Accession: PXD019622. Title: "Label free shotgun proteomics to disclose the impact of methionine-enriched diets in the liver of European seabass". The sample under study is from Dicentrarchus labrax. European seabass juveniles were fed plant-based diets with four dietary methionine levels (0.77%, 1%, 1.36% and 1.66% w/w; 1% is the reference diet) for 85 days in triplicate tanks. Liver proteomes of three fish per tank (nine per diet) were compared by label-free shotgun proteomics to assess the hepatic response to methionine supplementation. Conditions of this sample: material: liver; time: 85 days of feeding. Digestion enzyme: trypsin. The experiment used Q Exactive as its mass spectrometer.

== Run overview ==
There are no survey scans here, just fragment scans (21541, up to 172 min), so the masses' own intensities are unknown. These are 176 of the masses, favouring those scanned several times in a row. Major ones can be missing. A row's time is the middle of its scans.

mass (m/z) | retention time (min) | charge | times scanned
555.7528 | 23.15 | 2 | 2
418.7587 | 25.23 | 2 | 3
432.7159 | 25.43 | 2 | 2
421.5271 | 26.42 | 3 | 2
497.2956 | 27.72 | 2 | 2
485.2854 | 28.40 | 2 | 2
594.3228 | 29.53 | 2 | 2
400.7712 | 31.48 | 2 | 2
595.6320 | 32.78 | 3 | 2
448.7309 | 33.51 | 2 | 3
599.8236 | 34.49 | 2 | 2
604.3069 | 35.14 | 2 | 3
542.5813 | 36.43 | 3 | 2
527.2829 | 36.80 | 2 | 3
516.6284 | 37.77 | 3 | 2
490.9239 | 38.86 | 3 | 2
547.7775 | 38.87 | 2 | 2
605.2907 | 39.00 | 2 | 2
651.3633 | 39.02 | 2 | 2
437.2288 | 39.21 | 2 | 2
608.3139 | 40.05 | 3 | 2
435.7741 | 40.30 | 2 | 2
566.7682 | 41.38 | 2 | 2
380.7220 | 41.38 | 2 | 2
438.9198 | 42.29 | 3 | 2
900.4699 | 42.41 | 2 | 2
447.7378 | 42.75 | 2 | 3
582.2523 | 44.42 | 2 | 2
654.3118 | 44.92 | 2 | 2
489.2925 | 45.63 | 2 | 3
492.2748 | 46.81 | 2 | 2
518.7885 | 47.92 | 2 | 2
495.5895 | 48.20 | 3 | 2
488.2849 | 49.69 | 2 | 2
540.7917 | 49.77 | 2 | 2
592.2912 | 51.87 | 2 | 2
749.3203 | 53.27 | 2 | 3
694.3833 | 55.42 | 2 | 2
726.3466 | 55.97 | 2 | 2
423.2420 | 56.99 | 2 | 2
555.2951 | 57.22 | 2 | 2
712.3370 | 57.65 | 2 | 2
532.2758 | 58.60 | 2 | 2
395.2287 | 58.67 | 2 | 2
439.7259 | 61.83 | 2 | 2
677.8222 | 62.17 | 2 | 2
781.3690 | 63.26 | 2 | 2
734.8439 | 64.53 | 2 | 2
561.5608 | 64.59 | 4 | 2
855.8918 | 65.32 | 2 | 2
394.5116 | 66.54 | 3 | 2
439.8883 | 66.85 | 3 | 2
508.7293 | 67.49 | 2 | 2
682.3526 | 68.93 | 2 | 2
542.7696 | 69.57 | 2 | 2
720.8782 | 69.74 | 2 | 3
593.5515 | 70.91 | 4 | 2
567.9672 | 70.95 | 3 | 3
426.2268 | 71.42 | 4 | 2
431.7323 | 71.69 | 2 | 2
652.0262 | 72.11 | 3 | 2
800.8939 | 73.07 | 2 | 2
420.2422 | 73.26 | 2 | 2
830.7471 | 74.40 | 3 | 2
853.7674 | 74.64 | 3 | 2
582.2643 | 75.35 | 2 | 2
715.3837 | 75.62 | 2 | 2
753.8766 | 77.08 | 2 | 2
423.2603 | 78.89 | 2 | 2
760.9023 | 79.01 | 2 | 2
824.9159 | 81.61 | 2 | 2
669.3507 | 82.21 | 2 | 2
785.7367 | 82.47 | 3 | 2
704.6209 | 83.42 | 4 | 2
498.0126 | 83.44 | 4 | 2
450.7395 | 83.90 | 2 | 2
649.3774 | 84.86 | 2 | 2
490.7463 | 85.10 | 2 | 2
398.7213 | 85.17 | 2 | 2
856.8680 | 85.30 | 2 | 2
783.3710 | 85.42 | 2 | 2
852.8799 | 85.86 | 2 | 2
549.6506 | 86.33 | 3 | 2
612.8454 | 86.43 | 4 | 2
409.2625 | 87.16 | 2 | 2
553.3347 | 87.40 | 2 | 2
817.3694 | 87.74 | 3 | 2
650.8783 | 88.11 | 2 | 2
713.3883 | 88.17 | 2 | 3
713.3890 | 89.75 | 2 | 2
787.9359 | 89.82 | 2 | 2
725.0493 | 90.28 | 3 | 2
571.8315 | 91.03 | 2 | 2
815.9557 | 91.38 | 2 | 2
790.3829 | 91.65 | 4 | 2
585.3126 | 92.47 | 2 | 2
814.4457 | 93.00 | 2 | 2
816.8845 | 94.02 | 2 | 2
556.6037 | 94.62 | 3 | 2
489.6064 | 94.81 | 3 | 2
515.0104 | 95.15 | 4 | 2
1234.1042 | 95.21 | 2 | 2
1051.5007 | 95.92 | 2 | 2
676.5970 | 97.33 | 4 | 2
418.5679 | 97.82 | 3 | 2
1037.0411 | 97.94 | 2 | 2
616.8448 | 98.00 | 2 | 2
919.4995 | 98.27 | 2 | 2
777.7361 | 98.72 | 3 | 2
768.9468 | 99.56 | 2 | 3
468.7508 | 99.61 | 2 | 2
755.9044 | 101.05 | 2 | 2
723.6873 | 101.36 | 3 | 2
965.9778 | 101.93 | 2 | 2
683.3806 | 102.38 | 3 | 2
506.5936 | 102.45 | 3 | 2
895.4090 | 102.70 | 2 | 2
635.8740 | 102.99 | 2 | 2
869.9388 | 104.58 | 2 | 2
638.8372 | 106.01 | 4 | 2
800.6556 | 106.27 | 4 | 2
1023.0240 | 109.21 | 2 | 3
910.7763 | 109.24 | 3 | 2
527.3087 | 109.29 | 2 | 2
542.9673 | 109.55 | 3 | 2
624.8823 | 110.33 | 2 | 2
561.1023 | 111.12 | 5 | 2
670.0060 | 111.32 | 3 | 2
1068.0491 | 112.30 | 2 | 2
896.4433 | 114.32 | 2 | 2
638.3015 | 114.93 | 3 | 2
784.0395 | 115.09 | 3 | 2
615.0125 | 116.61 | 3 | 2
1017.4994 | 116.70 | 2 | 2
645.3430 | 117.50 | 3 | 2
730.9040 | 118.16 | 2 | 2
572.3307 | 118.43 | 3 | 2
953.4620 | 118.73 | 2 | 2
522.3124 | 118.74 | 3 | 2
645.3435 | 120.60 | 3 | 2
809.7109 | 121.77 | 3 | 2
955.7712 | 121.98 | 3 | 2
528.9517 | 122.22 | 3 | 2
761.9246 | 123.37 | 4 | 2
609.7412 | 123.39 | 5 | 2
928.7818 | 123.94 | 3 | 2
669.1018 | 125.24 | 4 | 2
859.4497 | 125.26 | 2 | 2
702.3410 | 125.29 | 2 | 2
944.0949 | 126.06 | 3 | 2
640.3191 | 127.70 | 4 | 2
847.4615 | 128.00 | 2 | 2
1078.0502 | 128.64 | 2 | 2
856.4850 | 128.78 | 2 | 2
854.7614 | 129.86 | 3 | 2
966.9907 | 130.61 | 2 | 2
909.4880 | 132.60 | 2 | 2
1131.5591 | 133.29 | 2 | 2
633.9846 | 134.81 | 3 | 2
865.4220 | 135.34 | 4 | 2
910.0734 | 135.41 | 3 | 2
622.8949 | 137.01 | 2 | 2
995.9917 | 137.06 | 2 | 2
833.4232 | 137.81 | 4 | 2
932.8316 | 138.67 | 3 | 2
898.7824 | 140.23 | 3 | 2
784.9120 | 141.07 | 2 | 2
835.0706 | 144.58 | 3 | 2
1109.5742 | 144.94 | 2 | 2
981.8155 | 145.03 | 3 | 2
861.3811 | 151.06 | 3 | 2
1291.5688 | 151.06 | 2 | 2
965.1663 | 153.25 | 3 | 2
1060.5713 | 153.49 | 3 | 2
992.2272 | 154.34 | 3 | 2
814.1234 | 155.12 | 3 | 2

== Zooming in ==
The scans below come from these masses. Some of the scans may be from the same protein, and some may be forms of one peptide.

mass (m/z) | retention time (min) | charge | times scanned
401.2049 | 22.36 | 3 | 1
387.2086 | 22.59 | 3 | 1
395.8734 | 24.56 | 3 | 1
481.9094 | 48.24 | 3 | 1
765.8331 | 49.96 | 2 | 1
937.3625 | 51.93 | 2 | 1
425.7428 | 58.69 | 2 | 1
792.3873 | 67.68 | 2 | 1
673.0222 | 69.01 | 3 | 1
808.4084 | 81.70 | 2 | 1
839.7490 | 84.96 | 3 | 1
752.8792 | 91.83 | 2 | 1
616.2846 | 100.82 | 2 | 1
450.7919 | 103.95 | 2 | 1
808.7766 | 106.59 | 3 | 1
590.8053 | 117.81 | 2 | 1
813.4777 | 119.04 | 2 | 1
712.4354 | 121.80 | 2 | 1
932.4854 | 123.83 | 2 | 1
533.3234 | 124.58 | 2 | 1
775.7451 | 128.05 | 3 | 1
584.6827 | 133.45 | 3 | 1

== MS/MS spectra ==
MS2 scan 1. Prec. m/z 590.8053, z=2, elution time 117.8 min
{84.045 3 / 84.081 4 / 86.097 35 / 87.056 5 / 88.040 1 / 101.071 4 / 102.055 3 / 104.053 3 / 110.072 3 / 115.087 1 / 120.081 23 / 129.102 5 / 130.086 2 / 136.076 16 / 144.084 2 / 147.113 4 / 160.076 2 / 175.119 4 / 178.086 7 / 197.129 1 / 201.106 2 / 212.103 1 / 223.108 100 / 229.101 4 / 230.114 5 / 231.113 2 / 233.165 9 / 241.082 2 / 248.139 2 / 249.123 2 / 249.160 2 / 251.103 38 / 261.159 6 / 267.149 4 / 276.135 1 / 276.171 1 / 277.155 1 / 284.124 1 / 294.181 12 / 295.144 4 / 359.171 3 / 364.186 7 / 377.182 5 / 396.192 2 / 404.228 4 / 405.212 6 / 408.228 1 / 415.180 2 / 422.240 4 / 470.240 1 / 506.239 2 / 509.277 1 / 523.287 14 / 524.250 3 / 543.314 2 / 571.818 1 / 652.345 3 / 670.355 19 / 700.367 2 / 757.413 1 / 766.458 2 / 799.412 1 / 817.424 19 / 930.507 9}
Peptide: SYLFFTQFK
Posterior probability: 99%
Source protein: Myeloid-derived growth factor (mydgf, A0A8C4HGZ6)
Identified fragments:
84.045,imm(Q-NH3)
84.081,imm(K-NH3)
86.097,imm(L/I)
101.071,imm(Q)
120.081,imm(F)
129.102,y1-H2O
130.086,y1-NH3
136.076,imm(Y)
147.113,y1
212.103,internal-TQ-H2O
223.108,a2
230.114,internal-TQ
231.113,internal-FT-H2O
233.165,internal-LF-CO
248.139,internal-QF-CO
249.123,internal-FT
251.103,b2
261.159,internal-LF
267.149,internal-FF-CO
276.135,internal-QF
276.171,y2-H2O
277.155,y2-NH3
294.181,y2
295.144,internal-FF
359.171,internal-FTQ-H2O
364.186,b3
377.182,internal-FTQ
396.192,internal-FFT
404.228,y3-H2O
405.212,y3-NH3
408.228,internal-LFF
422.240,y3
509.277,internal-LFFT
523.287,y4
524.250,internal-FFTQ
652.345,y5-H2O
670.355,y5
799.412,y6-H2O
817.424,y6
930.507,y7

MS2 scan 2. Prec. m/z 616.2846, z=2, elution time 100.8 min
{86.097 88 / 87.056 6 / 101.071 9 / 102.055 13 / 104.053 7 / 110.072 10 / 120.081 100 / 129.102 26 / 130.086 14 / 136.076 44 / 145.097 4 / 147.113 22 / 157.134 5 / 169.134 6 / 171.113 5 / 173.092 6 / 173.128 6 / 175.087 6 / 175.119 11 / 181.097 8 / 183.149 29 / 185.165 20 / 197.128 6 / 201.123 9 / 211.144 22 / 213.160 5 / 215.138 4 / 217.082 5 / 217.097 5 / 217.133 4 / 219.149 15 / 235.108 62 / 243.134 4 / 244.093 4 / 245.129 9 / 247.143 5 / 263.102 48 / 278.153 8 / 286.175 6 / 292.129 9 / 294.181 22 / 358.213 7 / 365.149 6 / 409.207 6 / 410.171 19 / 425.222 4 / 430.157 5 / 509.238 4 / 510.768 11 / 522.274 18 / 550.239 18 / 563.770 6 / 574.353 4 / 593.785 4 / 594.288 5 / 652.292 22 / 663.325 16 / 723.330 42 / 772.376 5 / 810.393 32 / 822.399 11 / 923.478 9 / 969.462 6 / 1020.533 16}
Peptide: DFFVAGGEDFK
Posterior probability: 99%
Source protein: Serine-threonine kinase receptor-associated protein (A0A8C4ECS0)
Identified fragments:
102.055,imm(E)
120.081,imm(F)
129.102,y1-H2O
130.086,y1-NH3
147.113,y1
235.108,a2
244.093,internal-GGE
263.102,b2
294.181,y2
409.207,y3
410.171,b3
509.238,b4
652.292,y6
723.330,y7
822.399,y8
969.462,y9

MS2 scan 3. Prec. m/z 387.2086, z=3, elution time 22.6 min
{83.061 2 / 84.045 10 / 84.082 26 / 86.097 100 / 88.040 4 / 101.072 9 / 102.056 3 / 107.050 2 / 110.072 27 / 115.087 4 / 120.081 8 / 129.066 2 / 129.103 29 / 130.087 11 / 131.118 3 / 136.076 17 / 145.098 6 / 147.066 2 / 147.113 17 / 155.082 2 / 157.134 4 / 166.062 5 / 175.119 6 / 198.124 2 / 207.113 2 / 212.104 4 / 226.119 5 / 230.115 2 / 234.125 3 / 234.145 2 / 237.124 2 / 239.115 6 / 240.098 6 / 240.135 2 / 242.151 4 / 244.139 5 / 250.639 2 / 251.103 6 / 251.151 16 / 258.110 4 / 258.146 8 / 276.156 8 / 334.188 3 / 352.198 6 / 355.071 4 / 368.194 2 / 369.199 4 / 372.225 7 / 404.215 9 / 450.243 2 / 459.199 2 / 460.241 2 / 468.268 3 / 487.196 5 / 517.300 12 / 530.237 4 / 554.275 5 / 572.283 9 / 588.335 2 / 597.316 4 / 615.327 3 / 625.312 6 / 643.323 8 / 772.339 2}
Peptide: IHTYGAIQEK
Posterior probability: 99%
Source protein: Very long-chain specific acyl-CoA dehydrogenase, mitochondrial (acadvl, A0A8C4NIA6)
Identified fragments:
84.045,imm(E-H2O)
84.082,imm(K-NH3)
86.097,imm(L/I)
101.072,imm(Q)
102.056,imm(E)
110.072,imm(H)
129.066,internal-GA
129.103,y1-H2O
130.087,y1-NH3
136.076,imm(Y)
147.113,y1
230.115,internal-QE-CO
239.115,internal-HT
240.098,internal-QE-H2O
242.151,internal-IQ
250.639,y4-NH3^2+
251.151,b2
258.110,internal-QE
258.146,y2-H2O
276.156,y2
334.188,b3-H2O
352.198,b3
404.215,y3
459.199,internal-HTYG
517.300,y4
554.275,b5-H2O
572.283,b5
588.335,y5
615.327,a6
625.312,b6-H2O
643.323,b6

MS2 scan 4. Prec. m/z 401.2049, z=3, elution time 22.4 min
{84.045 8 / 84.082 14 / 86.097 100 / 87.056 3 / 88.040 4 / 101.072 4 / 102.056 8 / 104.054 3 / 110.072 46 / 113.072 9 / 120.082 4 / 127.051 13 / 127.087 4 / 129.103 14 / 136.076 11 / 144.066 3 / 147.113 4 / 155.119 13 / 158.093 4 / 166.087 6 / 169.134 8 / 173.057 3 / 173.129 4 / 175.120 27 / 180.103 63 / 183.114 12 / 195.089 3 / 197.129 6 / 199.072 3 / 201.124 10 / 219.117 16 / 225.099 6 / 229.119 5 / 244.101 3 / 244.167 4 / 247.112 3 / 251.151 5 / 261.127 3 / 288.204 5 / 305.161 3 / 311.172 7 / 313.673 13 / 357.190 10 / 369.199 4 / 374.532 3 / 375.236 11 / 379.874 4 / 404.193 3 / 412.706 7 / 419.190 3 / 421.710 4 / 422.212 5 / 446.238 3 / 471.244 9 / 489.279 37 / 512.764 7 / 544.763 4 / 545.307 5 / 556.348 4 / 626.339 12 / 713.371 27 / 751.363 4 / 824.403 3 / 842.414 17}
Peptide: LM(ox)VESHNSLR
Posterior probability: 99%
Source protein: Galactokinase (galk1, A0A8P4G563)
Identified fragments:
84.045,imm(E-H2O)
86.097,imm(L/I)
87.056,imm(N)
102.056,imm(E)
104.054,imm(M)
110.072,imm(H)
158.093,y1-NH3
173.129,internal-SL-CO
175.120,y1
183.114,internal-SL-H2O
197.129,b2-CH4SO
201.124,internal-SL
219.117,internal-M(ox)V-CO
225.099,internal-SH
229.119,internal-VE
247.112,internal-M(ox)V
261.127,b2
288.204,y2
305.161,y5-NH3^2+
313.673,y5^2+
357.190,y6^2+
375.236,y3
379.874,precursor-CH4SO^3+
412.706,y7-H2O^2+
421.710,y7^2+
471.244,y8^2+
489.279,y4
512.764,y9-CH4SO^2+
544.763,y9^2+
626.339,y5
713.371,y6
824.403,y7-H2O
842.414,y7

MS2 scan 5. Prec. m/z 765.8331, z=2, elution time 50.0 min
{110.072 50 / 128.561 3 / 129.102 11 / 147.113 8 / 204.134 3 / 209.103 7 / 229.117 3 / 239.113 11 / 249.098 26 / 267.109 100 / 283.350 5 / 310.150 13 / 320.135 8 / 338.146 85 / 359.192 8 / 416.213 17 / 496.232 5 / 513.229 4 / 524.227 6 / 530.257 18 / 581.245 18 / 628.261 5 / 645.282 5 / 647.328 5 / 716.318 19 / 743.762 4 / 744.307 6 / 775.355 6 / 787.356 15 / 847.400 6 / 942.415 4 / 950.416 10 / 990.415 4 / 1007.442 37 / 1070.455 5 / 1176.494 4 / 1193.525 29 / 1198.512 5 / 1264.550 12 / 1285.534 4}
Peptide: (ac)-SHAWGYAADNGPDK
Posterior probability: 99%
Source protein: Carbonic anhydrase (A0A8C4HQX5)
Identified fragments:
110.072,imm(H)
129.102,y1-H2O
147.113,y1
209.103,internal-HA
239.113,a2
249.098,b2-H2O
267.109,b2
310.150,a3
320.135,b3-H2O
338.146,b3
359.192,y3
416.213,y4
496.232,a4
513.229,y5-NH3
524.227,b4
530.257,y5
581.245,b5
628.261,y6-NH3
645.282,y6
716.318,y7
744.307,b6
787.356,y8
950.416,y9
990.415,y10-NH3
1007.442,y10
1176.494,y11-NH3
1193.525,y11
1264.550,y12

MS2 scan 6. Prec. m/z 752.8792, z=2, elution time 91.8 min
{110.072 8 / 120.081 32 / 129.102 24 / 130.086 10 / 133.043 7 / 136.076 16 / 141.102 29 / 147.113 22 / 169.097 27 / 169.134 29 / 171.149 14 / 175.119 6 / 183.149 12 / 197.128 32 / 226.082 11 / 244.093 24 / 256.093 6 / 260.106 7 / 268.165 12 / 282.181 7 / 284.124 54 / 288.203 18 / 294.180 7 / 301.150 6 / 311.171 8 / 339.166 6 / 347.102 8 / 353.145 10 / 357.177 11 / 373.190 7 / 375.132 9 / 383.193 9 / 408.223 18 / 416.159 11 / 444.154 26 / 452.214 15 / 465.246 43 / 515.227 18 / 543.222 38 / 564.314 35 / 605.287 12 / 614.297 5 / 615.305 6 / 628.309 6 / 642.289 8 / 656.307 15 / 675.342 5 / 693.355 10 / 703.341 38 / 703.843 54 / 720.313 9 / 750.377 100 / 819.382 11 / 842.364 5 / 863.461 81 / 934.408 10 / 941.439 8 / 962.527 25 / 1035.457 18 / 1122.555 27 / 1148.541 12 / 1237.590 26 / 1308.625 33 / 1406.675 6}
Peptide: VPADC(cam)VLGEVGGGFK
Posterior probability: 99%
Source protein: Very long-chain specific acyl-CoA dehydrogenase, mitochondrial (acadvl, A0A8C4NIA6)
Identified fragments:
120.081,imm(F)
129.102,y1-H2O
130.086,y1-NH3
133.043,imm(C(cam))
141.102,internal-PA-CO
147.113,y1
169.097,internal-PA
169.134,a2
197.128,b2
260.106,internal-C(cam)V
268.165,b3
284.124,internal-PAD
294.180,y2
347.102,internal-ADC(cam)
373.190,internal-C(cam)VL
375.132,internal-DC(cam)V
383.193,b4
408.223,y4
444.154,internal-PADC(cam)
465.246,y5
515.227,a5
543.222,b5
564.314,y6
614.297,a6
642.289,b6
656.307,internal-PADC(cam)VL
675.342,y7-H2O
693.355,y7
703.341,y14^2+
703.843,y14^2+ iso1
750.377,y8
863.461,y9
941.439,b9
962.527,y10
1122.555,y11
1237.590,y12
1308.625,y13

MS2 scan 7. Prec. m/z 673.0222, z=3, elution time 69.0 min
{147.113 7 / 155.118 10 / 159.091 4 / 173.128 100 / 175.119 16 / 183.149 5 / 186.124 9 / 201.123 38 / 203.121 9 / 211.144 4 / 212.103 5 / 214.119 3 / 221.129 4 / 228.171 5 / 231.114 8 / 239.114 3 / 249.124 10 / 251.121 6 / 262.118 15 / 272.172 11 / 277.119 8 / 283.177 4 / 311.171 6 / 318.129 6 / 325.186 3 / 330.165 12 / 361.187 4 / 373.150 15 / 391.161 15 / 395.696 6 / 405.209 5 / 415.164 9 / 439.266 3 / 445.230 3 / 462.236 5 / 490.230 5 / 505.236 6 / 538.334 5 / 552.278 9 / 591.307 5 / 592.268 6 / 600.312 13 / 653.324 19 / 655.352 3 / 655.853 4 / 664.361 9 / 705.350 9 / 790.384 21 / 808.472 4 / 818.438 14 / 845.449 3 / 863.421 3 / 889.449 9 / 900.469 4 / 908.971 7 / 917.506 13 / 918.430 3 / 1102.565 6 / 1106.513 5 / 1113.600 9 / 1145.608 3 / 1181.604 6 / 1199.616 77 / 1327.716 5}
Peptide: TVEFNVKPGGVVHTFTER
Posterior probability: 99%
Source protein: Myeloid-derived growth factor (mydgf, A0A8C4HGZ6)
Identified fragments:
173.128,a2
175.119,y1
186.124,internal-NV-CO
201.123,b2
212.103,internal-PGG
214.119,internal-NV
221.129,internal-TF-CO
228.171,internal-VK
231.114,internal-TF-H2O
239.114,internal-HT
249.124,internal-TF
262.118,internal-FN
277.119,internal-EF
283.177,internal-KPG
311.171,internal-PGGV
330.165,b3
361.187,internal-FNV
373.150,internal-EFN-H2O
391.161,internal-EFN
395.696,y6^2+
405.209,y3
439.266,internal-NVKP
445.230,y7^2+
490.230,internal-VEFN
552.278,y4
591.307,y11-H2O^2+
600.312,y11^2+
653.324,y5
655.352,y12-H2O^2+
655.853,y12-H2O^2+ iso1
664.361,y12^2+
790.384,y6
818.438,b7
889.449,y7
908.971,y16^2+
1102.565,y10
1181.604,y11-H2O
1199.616,y11
1327.716,y12

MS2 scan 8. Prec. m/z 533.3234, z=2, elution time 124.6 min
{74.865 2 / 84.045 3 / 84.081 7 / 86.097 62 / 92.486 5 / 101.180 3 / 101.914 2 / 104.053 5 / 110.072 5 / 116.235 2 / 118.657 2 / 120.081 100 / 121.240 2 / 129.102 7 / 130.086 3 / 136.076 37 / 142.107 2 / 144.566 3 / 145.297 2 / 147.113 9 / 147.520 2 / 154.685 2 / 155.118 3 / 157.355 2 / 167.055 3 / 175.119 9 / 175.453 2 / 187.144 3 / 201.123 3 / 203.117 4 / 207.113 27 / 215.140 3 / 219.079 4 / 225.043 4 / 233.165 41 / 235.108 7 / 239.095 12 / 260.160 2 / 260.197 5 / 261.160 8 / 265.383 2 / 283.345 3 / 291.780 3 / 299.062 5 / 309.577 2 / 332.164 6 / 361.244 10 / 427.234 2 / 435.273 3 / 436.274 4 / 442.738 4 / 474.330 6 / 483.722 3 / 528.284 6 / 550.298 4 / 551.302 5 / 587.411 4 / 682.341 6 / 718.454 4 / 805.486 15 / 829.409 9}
Peptide: FLSMLLTLK
Posterior probability: 98%
Source protein: long-chain-fatty-acid--CoA ligase (A0A8C4IAZ8)
Identified fragments:
84.081,imm(K-NH3)
86.097,imm(L/I)
104.053,imm(M)
120.081,imm(F)
129.102,y1-H2O
130.086,y1-NH3
147.113,y1
187.144,internal-LT-CO
201.123,internal-LS
215.140,internal-LT
219.079,internal-SM
233.165,a2
260.197,y2
261.160,b2
332.164,internal-LSM
361.244,y3
474.330,y4
587.411,y5
718.454,y6
805.486,y7

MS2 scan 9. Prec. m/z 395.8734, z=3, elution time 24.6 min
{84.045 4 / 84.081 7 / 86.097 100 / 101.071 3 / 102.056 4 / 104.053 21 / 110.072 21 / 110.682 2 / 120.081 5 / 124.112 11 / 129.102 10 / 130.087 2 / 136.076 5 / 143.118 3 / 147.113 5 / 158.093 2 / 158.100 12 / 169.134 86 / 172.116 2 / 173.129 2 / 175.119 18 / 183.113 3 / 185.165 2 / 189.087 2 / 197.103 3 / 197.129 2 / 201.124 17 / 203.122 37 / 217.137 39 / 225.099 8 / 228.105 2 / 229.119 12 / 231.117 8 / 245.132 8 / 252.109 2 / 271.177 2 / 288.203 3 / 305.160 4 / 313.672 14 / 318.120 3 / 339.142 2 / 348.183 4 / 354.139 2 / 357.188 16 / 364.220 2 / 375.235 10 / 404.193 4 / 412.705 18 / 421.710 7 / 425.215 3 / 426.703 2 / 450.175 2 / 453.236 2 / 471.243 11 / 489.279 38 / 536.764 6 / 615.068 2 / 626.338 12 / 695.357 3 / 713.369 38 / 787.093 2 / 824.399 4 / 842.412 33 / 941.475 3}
Relative to scan 4, this peptide measures about 15.99 Da lighter. The peaks in common include that scan's y4, y5, y5^2+, y6, y6^2+, y7, y7^2+ and y8^2+. Shifted by that mass, divided by the ion's charge: that scan's b2 to 245.132, y9^2+ to 536.764.
Peptide: LMVESHNSLR
Posterior probability: 99%
Source protein: Galactokinase (galk1, A0A8P4G563)
Identified fragments:
84.045,imm(E-H2O)
86.097,imm(L/I)
102.056,imm(E)
104.053,imm(M)
110.072,imm(H)
158.093,y1-NH3
173.129,internal-SL-CO
175.119,y1
183.113,internal-SL-H2O
197.103,internal-SH-CO
201.124,internal-SL
203.122,internal-MV-CO
217.137,a2
225.099,internal-SH
229.119,internal-VE
231.117,internal-MV
245.132,b2
252.109,internal-HN
271.177,y2-NH3
288.203,y2
305.160,y5-NH3^2+
313.672,y5^2+
339.142,internal-SHN
348.183,y6-H2O^2+
354.139,internal-ESH
357.188,y6^2+
375.235,y3
412.705,y7-H2O^2+
421.710,y7^2+
471.243,y8^2+
489.279,y4
536.764,y9^2+
626.338,y5
695.357,y6-H2O
713.369,y6
824.399,y7-H2O
842.412,y7
941.475,y8

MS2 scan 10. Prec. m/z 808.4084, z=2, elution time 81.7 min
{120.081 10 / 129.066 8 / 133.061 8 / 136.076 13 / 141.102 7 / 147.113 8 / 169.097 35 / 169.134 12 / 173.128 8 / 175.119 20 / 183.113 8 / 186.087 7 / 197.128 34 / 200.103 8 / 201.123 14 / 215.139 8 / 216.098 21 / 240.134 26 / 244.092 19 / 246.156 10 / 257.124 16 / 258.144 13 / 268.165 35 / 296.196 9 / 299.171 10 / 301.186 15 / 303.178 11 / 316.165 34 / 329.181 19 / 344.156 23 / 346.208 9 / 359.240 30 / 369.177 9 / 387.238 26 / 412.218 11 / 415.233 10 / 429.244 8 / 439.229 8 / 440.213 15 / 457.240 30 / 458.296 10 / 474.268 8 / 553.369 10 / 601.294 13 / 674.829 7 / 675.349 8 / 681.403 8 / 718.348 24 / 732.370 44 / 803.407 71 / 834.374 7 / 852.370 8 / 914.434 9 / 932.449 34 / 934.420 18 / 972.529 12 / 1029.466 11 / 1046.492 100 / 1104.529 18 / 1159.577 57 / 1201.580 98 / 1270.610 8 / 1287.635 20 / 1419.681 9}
Peptide: VPAFPGLTDANTEQR
Posterior probability: 99%
Source protein: Proteasome assembly chaperone 2 (psmg2, A0A8C4DKF2)
Identified fragments:
120.081,imm(F)
169.134,a2
175.119,y1
197.128,b2
268.165,b3
303.178,y2
316.165,internal-PAF
387.238,a4
415.233,b4
601.294,y11^2+
674.829,y12^2+
718.348,y6
934.420,y8
1104.529,y10
1201.580,y11
1419.681,y13

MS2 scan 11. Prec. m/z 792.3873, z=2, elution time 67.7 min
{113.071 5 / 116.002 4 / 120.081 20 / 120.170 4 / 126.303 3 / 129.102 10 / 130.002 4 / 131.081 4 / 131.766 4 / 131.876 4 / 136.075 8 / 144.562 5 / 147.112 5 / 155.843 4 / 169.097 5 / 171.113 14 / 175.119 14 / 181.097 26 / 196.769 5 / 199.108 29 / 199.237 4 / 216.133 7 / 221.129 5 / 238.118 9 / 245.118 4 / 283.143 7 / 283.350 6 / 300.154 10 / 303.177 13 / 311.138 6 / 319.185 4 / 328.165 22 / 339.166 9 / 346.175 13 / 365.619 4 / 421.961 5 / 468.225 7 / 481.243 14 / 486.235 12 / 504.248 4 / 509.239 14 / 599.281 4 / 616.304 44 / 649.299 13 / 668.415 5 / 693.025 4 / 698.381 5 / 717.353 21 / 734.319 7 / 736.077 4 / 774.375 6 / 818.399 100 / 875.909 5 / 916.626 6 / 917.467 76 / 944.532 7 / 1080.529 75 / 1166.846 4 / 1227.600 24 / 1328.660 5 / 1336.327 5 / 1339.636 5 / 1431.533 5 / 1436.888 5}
Peptide: GTPTFYVTTPSEGAR
Posterior probability: 99%
Source protein: Galactokinase (galk1, A0A8P4G563)
Identified fragments:
120.081,imm(F)
131.081,a2
136.075,imm(Y)
171.113,internal-TP-CO
175.119,y1
181.097,internal-TP-H2O
199.108,internal-TP
238.118,b3-H2O
283.143,internal-FY-CO
300.154,internal-TPT
303.177,y3
311.138,internal-FY
328.165,internal-PTF-H2O
339.166,b4-H2O
346.175,internal-PTF
486.235,b5-H2O
504.248,b5
509.239,internal-PTFY
599.281,y6-NH3
616.304,y6
649.299,b6-H2O
717.353,y7
818.399,y8
917.467,y9
1080.529,y10
1227.600,y11

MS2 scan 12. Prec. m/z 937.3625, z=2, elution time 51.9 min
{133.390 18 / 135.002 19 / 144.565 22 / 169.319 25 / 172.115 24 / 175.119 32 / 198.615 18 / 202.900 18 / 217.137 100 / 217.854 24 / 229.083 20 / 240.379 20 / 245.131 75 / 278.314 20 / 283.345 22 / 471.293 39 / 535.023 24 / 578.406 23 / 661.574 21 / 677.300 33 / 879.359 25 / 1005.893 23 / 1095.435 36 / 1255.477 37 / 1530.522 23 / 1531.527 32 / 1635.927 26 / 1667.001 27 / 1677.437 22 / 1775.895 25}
Peptide: MLVDC(cam)C(cam)TDSDGC(cam)AVDR
Posterior probability: 90%
Source protein: phospholipase A2 (pla2g6, A0A8C4DFP7)
Identified fragments:
175.119,y1
217.137,a2
245.131,b2
677.300,y6
879.359,y8
1095.435,y10
1255.477,y11
1530.522,y13
1531.527,y13 iso1

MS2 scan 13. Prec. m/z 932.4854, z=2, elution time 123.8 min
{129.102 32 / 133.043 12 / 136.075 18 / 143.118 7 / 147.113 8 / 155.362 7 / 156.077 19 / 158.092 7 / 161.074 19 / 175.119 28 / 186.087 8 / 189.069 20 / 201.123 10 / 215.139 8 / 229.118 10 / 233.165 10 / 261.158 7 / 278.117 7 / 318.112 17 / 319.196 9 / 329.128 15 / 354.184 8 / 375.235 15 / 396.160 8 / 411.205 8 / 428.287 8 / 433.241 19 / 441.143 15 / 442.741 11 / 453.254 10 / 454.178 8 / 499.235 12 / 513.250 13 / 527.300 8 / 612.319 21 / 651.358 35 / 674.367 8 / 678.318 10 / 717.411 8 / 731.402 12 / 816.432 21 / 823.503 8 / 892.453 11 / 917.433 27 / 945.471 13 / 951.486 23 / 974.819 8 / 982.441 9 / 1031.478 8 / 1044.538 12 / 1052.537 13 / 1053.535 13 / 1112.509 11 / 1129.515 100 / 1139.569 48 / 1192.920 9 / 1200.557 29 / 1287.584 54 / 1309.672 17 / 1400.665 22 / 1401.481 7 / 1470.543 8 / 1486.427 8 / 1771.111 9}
Peptide: unassigned

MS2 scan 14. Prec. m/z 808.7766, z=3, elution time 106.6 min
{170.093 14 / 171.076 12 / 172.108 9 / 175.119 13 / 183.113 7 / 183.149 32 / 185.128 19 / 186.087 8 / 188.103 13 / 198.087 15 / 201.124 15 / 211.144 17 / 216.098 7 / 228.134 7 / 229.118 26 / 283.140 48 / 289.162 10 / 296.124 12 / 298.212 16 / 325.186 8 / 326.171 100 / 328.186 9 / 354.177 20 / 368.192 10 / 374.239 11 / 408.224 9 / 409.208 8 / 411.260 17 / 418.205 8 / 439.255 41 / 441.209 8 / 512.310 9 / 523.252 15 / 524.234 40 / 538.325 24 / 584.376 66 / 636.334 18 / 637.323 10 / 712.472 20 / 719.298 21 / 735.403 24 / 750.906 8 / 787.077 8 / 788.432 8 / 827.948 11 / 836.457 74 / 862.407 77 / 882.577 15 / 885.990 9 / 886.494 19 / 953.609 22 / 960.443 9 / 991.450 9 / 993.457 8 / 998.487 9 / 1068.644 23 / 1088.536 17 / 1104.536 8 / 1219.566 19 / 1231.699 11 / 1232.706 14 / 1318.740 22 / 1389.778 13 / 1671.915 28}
Peptide: QSPIDIVPGQASYDAGLKPLNLK
Posterior probability: 99%
Source protein: Carbonic anhydrase (A0A8C4HQX5)
Identified fragments:
183.149,internal-PI-CO
186.087,internal-GQ
188.103,a2
198.087,b2-H2O
201.124,internal-ID-CO
211.144,internal-PI
216.098,b2
228.134,internal-LN
229.118,internal-ID
283.140,internal-PGQ
296.124,b3-NH3
325.186,internal-PLN
326.171,internal-PID
328.186,internal-DIV
354.177,internal-PGQA
374.239,y3
408.224,b4-H2O
409.208,b4-NH3
439.255,internal-PIDI
441.209,internal-PGQAS
523.252,b5-H2O
524.234,b5-NH3
538.325,internal-PIDIV
584.376,y5
636.334,b6-H2O
637.323,b6-NH3
712.472,y6
735.403,b7-H2O
750.906,y14-NH3^2+
827.948,y16-NH3^2+
836.457,y16^2+
882.577,y8
885.990,y17^2+
886.494,y17^2+ iso1
953.609,y9
1068.644,y10
1231.699,y11
1232.706,y11 iso1
1318.740,y12
1389.778,y13
1671.915,y16
Likely also present: AILVDLEPGTMDSVR, charge 2, m/z 808.42; its peaks: y1 175.119, b2 185.128, b3 298.212, b5 512.310, y8 862.407, y9 991.450, y10 1104.536, y11 1219.566

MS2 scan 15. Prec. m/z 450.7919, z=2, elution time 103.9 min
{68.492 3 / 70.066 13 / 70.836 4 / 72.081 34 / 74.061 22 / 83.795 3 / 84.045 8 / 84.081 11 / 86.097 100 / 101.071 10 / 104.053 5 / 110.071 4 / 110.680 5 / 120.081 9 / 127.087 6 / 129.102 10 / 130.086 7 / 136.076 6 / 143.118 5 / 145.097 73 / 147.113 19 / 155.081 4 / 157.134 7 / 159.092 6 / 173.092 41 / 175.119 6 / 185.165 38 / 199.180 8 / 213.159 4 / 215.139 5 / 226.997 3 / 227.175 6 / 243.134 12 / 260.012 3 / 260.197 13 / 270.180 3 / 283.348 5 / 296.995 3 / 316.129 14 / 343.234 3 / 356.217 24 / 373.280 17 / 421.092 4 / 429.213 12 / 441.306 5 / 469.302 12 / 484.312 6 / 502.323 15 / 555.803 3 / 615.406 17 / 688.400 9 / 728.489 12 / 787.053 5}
Peptide: TALLELLK
Posterior probability: 99%
Source protein: Bystin-like (bysl, A0A8C4E3P7)
Identified fragments:
74.061,a1
84.045,imm(E-H2O)
84.081,imm(K-NH3)
86.097,imm(L/I)
129.102,y1-H2O
130.086,y1-NH3
145.097,a2
147.113,y1
155.081,b2-H2O
173.092,b2
199.180,internal-LL-CO
215.139,internal-LE-CO
227.175,internal-LL
243.134,internal-LE
260.197,y2
356.217,internal-LLE
373.280,y3
469.302,internal-LLEL
484.312,y4-H2O
502.323,y4
615.406,y5
728.489,y6

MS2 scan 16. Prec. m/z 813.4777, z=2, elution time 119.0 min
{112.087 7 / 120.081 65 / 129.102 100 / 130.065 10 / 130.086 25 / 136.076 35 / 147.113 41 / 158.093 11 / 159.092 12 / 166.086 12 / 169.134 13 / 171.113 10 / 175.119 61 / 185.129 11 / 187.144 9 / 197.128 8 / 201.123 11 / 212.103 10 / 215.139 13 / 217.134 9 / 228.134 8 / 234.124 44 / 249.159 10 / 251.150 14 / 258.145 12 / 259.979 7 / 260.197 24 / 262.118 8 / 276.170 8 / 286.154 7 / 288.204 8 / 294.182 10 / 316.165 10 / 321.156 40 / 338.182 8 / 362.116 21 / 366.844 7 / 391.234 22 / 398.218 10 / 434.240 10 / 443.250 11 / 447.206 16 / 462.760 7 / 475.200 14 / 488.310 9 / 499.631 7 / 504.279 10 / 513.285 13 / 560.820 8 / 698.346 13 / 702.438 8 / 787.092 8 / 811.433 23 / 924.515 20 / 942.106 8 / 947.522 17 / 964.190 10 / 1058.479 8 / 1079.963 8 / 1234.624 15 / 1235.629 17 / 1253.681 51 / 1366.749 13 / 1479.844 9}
Peptide: no reliable match

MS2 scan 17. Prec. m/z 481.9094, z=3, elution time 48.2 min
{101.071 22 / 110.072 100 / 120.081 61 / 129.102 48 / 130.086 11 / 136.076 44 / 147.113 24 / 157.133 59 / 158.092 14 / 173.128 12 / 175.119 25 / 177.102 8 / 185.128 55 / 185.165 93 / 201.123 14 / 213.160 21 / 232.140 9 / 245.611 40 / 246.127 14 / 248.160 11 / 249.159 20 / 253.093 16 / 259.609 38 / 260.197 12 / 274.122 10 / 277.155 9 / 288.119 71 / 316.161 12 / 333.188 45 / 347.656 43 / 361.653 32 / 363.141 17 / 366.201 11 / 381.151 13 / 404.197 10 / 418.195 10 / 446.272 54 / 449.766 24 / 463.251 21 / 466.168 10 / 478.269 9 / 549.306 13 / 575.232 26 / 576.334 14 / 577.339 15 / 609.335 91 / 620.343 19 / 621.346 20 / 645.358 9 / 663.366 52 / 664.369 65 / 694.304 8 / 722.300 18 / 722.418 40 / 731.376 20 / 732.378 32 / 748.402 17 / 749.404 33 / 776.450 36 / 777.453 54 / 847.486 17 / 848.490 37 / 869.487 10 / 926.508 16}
Peptide: HDQHGFLYITGR
Posterior probability: 99%
Source protein: long-chain-fatty-acid--CoA ligase (A0A8C4IAZ8)
Identified fragments:
101.071,imm(Q)
110.072,imm(H)
120.081,imm(F)
136.076,imm(Y)
158.092,y1-NH3
175.119,y1
232.140,y2
249.159,internal-LY-CO
253.093,b2
259.609,b4^2+
277.155,internal-LY
288.119,b5^2+
316.161,y3-NH3
333.188,y3
361.653,b6^2+
363.141,b3-H2O
381.151,b3
418.195,b7^2+
446.272,y4
575.232,b5
609.335,y5
694.304,a6
722.300,b6
722.418,y6
869.487,y7
926.508,y8
Likely also present: IAISLSQTK, charge 2, m/z 480.79; its peaks: y1 147.113, b2 185.128, y2 248.160, y4 463.251, y5 576.334, y6 663.366, y7 776.450, y8 847.486

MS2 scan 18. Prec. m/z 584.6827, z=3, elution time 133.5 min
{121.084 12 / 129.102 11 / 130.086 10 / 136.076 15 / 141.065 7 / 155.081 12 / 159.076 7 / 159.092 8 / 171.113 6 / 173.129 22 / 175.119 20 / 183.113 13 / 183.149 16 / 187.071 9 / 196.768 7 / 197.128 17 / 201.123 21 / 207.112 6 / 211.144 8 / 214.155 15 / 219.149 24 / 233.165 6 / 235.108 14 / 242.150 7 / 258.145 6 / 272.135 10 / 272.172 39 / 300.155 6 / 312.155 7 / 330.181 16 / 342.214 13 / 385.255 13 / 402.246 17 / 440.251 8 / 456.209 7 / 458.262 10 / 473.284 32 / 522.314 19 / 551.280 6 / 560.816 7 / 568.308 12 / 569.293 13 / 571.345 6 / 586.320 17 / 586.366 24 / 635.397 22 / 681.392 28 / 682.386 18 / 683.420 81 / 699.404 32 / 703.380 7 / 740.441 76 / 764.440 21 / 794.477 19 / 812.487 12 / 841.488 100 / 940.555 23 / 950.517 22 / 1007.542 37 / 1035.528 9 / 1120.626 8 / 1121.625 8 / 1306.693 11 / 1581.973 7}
Peptide: QLSSGLLLVTGPLALNR
Posterior probability: 99%
Source protein: Large ribosomal subunit protein eL6 (A0A8C4E4Z1)
Identified fragments:
141.065,internal-TG-H2O
155.081,internal-GP
159.076,internal-TG
171.113,internal-GL
173.129,internal-LS-CO
175.119,y1
183.113,internal-LS-H2O
183.149,internal-PL-CO
201.123,internal-LS
211.144,internal-PL
214.155,a2
242.150,b2
258.145,internal-SGL
272.135,y2-NH3
312.155,b3-NH3
342.214,y6^2+
402.246,y3
456.209,b5-NH3
473.284,y4
568.308,b6-H2O
569.293,b6-NH3
586.320,b6
586.366,y5
681.392,b7-H2O
683.420,y6
699.404,b7
740.441,y7
794.477,b8-H2O
812.487,b8
841.488,y8
940.555,y9

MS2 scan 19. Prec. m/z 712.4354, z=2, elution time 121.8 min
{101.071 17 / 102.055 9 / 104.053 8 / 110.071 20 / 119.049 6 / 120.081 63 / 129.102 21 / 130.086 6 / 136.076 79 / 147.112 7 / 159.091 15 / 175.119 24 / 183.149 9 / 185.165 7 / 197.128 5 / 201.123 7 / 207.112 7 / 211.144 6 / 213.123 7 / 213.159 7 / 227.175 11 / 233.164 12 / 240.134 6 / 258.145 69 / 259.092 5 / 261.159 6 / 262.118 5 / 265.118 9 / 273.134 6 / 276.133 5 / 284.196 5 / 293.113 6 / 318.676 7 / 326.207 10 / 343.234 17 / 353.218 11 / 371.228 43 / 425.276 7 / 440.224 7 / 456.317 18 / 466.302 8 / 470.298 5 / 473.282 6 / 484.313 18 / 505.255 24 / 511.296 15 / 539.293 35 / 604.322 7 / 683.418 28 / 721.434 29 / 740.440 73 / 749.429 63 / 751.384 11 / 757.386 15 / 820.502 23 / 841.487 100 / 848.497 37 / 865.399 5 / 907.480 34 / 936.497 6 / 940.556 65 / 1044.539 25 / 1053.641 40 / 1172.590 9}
Relative to scan 18, the neutral mass is about 328.17 Da lighter. The peaks in common include scan 18's y1, y4, y6, y7, y8 and y9. Shifted by that mass: that scan's b6 to 258.145 (b3 here), b7 to 371.228 (b4 here), b8 to 484.313 (b5 here).
Peptide: SGLLLVTGPLALNR
Posterior probability: 99%
Source protein: Large ribosomal subunit protein eL6 (A0A8C4E4Z1)
Identified fragments:
175.119,y1
183.149,internal-PL-CO
185.165,internal-LV-CO
201.123,internal-VT
211.144,internal-PL
213.159,internal-LV
227.175,internal-LL
240.134,b3-H2O
258.145,b3
284.196,internal-GLL
343.234,a4
353.218,b4-H2O
371.228,b4
456.317,a5
466.302,b5-H2O
473.282,y4
484.313,b5
683.418,y6
740.440,y7
841.487,y8
940.556,y9
1053.641,y10

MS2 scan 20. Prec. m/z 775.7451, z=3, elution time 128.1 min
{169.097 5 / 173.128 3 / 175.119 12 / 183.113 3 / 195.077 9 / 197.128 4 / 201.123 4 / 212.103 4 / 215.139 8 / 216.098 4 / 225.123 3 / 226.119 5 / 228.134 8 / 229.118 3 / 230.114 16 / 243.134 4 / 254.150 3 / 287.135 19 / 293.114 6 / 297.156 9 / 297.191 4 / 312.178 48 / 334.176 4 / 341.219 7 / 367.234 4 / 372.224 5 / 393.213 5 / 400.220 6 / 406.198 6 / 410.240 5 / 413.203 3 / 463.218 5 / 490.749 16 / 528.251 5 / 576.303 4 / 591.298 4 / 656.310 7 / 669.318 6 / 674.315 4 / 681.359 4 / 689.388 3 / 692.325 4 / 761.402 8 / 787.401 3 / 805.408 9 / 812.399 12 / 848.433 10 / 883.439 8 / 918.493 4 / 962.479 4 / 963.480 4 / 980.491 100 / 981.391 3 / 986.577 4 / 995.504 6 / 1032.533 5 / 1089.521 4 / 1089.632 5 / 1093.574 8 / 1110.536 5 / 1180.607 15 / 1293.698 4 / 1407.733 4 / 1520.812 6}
Peptide: TQGLYEILNLSIPAGVQTDHR
Posterior probability: 99%
Source protein: DnaJ homolog subfamily A member 3, mitochondrial (dnaja3a, A0A8C4GUG4)
Identified fragments:
169.097,internal-PA
173.128,internal-LS-CO
175.119,y1
183.113,internal-LS-H2O
201.123,internal-LS
212.103,b2-H2O
215.139,internal-EI-CO
225.123,internal-EI-H2O
226.119,internal-PAG
228.134,internal-LN
230.114,b2
243.134,internal-EI
287.135,b3
293.114,internal-YE
312.178,y2
334.176,internal-GLY
341.219,internal-ILN
372.224,a4
400.220,b4
406.198,internal-LYE
463.218,internal-GLYE
490.749,y9^2+
528.251,y4
656.310,y5
674.315,b6-H2O
692.325,b6
787.401,b7-H2O
805.408,b7
812.399,y7
883.439,y8
918.493,b8
962.479,y9-H2O
963.480,y9-H2O iso1
980.491,y9
1032.533,b9
1093.574,y10
1180.607,y11
1293.698,y12
1407.733,y13
1520.812,y14

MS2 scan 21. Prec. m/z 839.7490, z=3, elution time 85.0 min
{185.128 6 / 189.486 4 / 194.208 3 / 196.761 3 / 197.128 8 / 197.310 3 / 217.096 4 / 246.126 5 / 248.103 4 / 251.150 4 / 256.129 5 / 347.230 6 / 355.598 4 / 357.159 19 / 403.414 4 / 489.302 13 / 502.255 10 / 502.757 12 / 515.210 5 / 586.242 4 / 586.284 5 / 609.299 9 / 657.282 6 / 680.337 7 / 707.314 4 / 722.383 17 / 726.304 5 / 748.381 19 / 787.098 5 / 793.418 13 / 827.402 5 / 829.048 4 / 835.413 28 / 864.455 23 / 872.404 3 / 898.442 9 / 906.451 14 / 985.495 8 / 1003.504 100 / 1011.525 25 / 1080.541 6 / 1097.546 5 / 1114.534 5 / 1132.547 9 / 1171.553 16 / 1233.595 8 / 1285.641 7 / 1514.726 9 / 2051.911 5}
Peptide: LATGEHIAAFC(cam)LTEPASGSDAASIK
Posterior probability: 99%
Source protein: Very long-chain specific acyl-CoA dehydrogenase, mitochondrial (acadvl, A0A8C4NIA6)
Identified fragments:
185.128,b2
251.150,internal-HI
256.129,internal-PAS
347.230,y3
489.302,y5
502.255,y11^2+
502.757,y11^2+ iso1
515.210,internal-PASGSD
586.284,b11^2+
609.299,b6
722.383,b7
748.381,y8
793.418,b8
835.413,y9
864.455,b9
906.451,y10
985.495,y11-H2O
1003.504,y11
1011.525,b10
1114.534,y12-H2O
1132.547,y12
1171.553,b11
1233.595,y13
1514.726,b14

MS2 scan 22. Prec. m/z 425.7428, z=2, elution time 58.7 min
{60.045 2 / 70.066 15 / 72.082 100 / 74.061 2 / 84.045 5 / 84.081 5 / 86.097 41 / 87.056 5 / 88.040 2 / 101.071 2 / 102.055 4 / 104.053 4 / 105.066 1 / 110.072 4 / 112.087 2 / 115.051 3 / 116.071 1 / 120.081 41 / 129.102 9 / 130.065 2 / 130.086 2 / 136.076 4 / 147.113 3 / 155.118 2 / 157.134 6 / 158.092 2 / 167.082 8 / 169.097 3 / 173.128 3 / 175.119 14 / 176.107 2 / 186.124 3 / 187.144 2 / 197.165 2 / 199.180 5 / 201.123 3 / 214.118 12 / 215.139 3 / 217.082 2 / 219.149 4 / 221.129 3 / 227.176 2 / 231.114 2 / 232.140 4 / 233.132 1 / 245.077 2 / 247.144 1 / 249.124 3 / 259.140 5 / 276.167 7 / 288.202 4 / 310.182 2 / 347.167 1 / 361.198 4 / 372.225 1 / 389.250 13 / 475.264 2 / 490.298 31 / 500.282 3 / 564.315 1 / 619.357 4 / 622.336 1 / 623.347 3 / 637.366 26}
Peptide: NVLTFTR
Posterior probability: 65%
Source protein: THAP domain containing 12b (thap12b, A0A8P4KL87), if the peptide is right
Identified fragments:
72.082,imm(V)
74.061,imm(T)
86.097,imm(L/I)
87.056,a1
112.087,imm(R-NH3)
120.081,imm(F)
158.092,y1-NH3
175.119,y1
186.124,a2
187.144,internal-LT-CO
214.118,b2
215.139,internal-LT
221.129,internal-TF-CO
231.114,internal-TF-H2O
249.124,internal-TF
259.140,y2-NH3
276.167,y2
310.182,y5-H2O^2+
619.357,y5-H2O
637.366,y5

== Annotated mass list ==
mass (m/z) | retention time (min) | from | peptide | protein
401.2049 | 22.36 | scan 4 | LM(ox)VESHNSLR | galk1
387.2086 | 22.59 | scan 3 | IHTYGAIQEK | acadvl
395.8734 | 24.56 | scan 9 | LMVESHNSLR | galk1
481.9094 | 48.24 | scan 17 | HDQHGFLYITGR | long-chain-fatty-acid--CoA ligase (A0A8C4IAZ8)
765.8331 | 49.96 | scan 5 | (ac)-SHAWGYAADNGPDK | Carbonic anhydrase (A0A8C4HQX5)
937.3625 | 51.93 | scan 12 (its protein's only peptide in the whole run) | MLVDC(cam)C(cam)TDSDGC(cam)AVDR | pla2g6 (rests on one peptide)
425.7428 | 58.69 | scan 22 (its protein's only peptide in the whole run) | NVLTFTR (uncertain) | thap12b, if the peptide is right (rests on one peptide)
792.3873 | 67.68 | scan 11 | GTPTFYVTTPSEGAR | galk1
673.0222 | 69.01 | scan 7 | TVEFNVKPGGVVHTFTER | mydgf
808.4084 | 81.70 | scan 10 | VPAFPGLTDANTEQR | psmg2
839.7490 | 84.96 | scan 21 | LATGEHIAAFC(cam)LTEPASGSDAASIK | acadvl
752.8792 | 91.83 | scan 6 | VPADC(cam)VLGEVGGGFK | acadvl
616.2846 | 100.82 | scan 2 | DFFVAGGEDFK | Serine-threonine kinase receptor-associated protein (A0A8C4ECS0)
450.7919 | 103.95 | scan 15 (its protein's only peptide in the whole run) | TALLELLK | bysl (rests on one peptide)
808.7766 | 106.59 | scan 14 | QSPIDIVPGQASYDAGLKPLNLK | Carbonic anhydrase (A0A8C4HQX5)
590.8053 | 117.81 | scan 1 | SYLFFTQFK | mydgf
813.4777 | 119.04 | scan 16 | unknown | -
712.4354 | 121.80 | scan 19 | SGLLLVTGPLALNR | Large ribosomal subunit protein eL6 (A0A8C4E4Z1)
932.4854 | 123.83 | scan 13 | unknown | -
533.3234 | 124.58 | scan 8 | FLSMLLTLK | long-chain-fatty-acid--CoA ligase (A0A8C4IAZ8)
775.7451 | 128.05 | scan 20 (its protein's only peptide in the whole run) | TQGLYEILNLSIPAGVQTDHR | dnaja3a (rests on one peptide)
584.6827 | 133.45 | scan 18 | QLSSGLLLVTGPLALNR | Large ribosomal subunit protein eL6 (A0A8C4E4Z1)

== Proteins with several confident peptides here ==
- Scans 1 and 7: 2 peptides of Myeloid-derived growth factor (mydgf, A0A8C4HGZ6). These scans cover residues 31-48 and 92-100 of its 164 residues.
- Scans 3, 6 and 21: 3 peptides of Very long-chain specific acyl-CoA dehydrogenase, mitochondrial (acadvl, A0A8C4NIA6). These scans cover residues 205-229, 317-331 and 373-382 of its 655 residues.
- Scans 4, 9 and 11: 2 peptides of Galactokinase (galk1, A0A8P4G563). These scans cover residues 306-315 and 374-388 of its 393 residues.
- Scans 5 and 14: 2 peptides of Carbonic anhydrase (A0A8C4HQX5). These scans cover residues 3-16 and 29-51 of its 261 residues.
- Scans 8 and 17: 2 peptides of long-chain-fatty-acid--CoA ligase (A0A8C4IAZ8). These scans cover residues 538-549 and 590-598 of its 707 residues.
- Scans 18 and 19: 2 peptides of Large ribosomal subunit protein eL6 (A0A8C4E4Z1). These scans cover residues 129-145 of its 250 residues.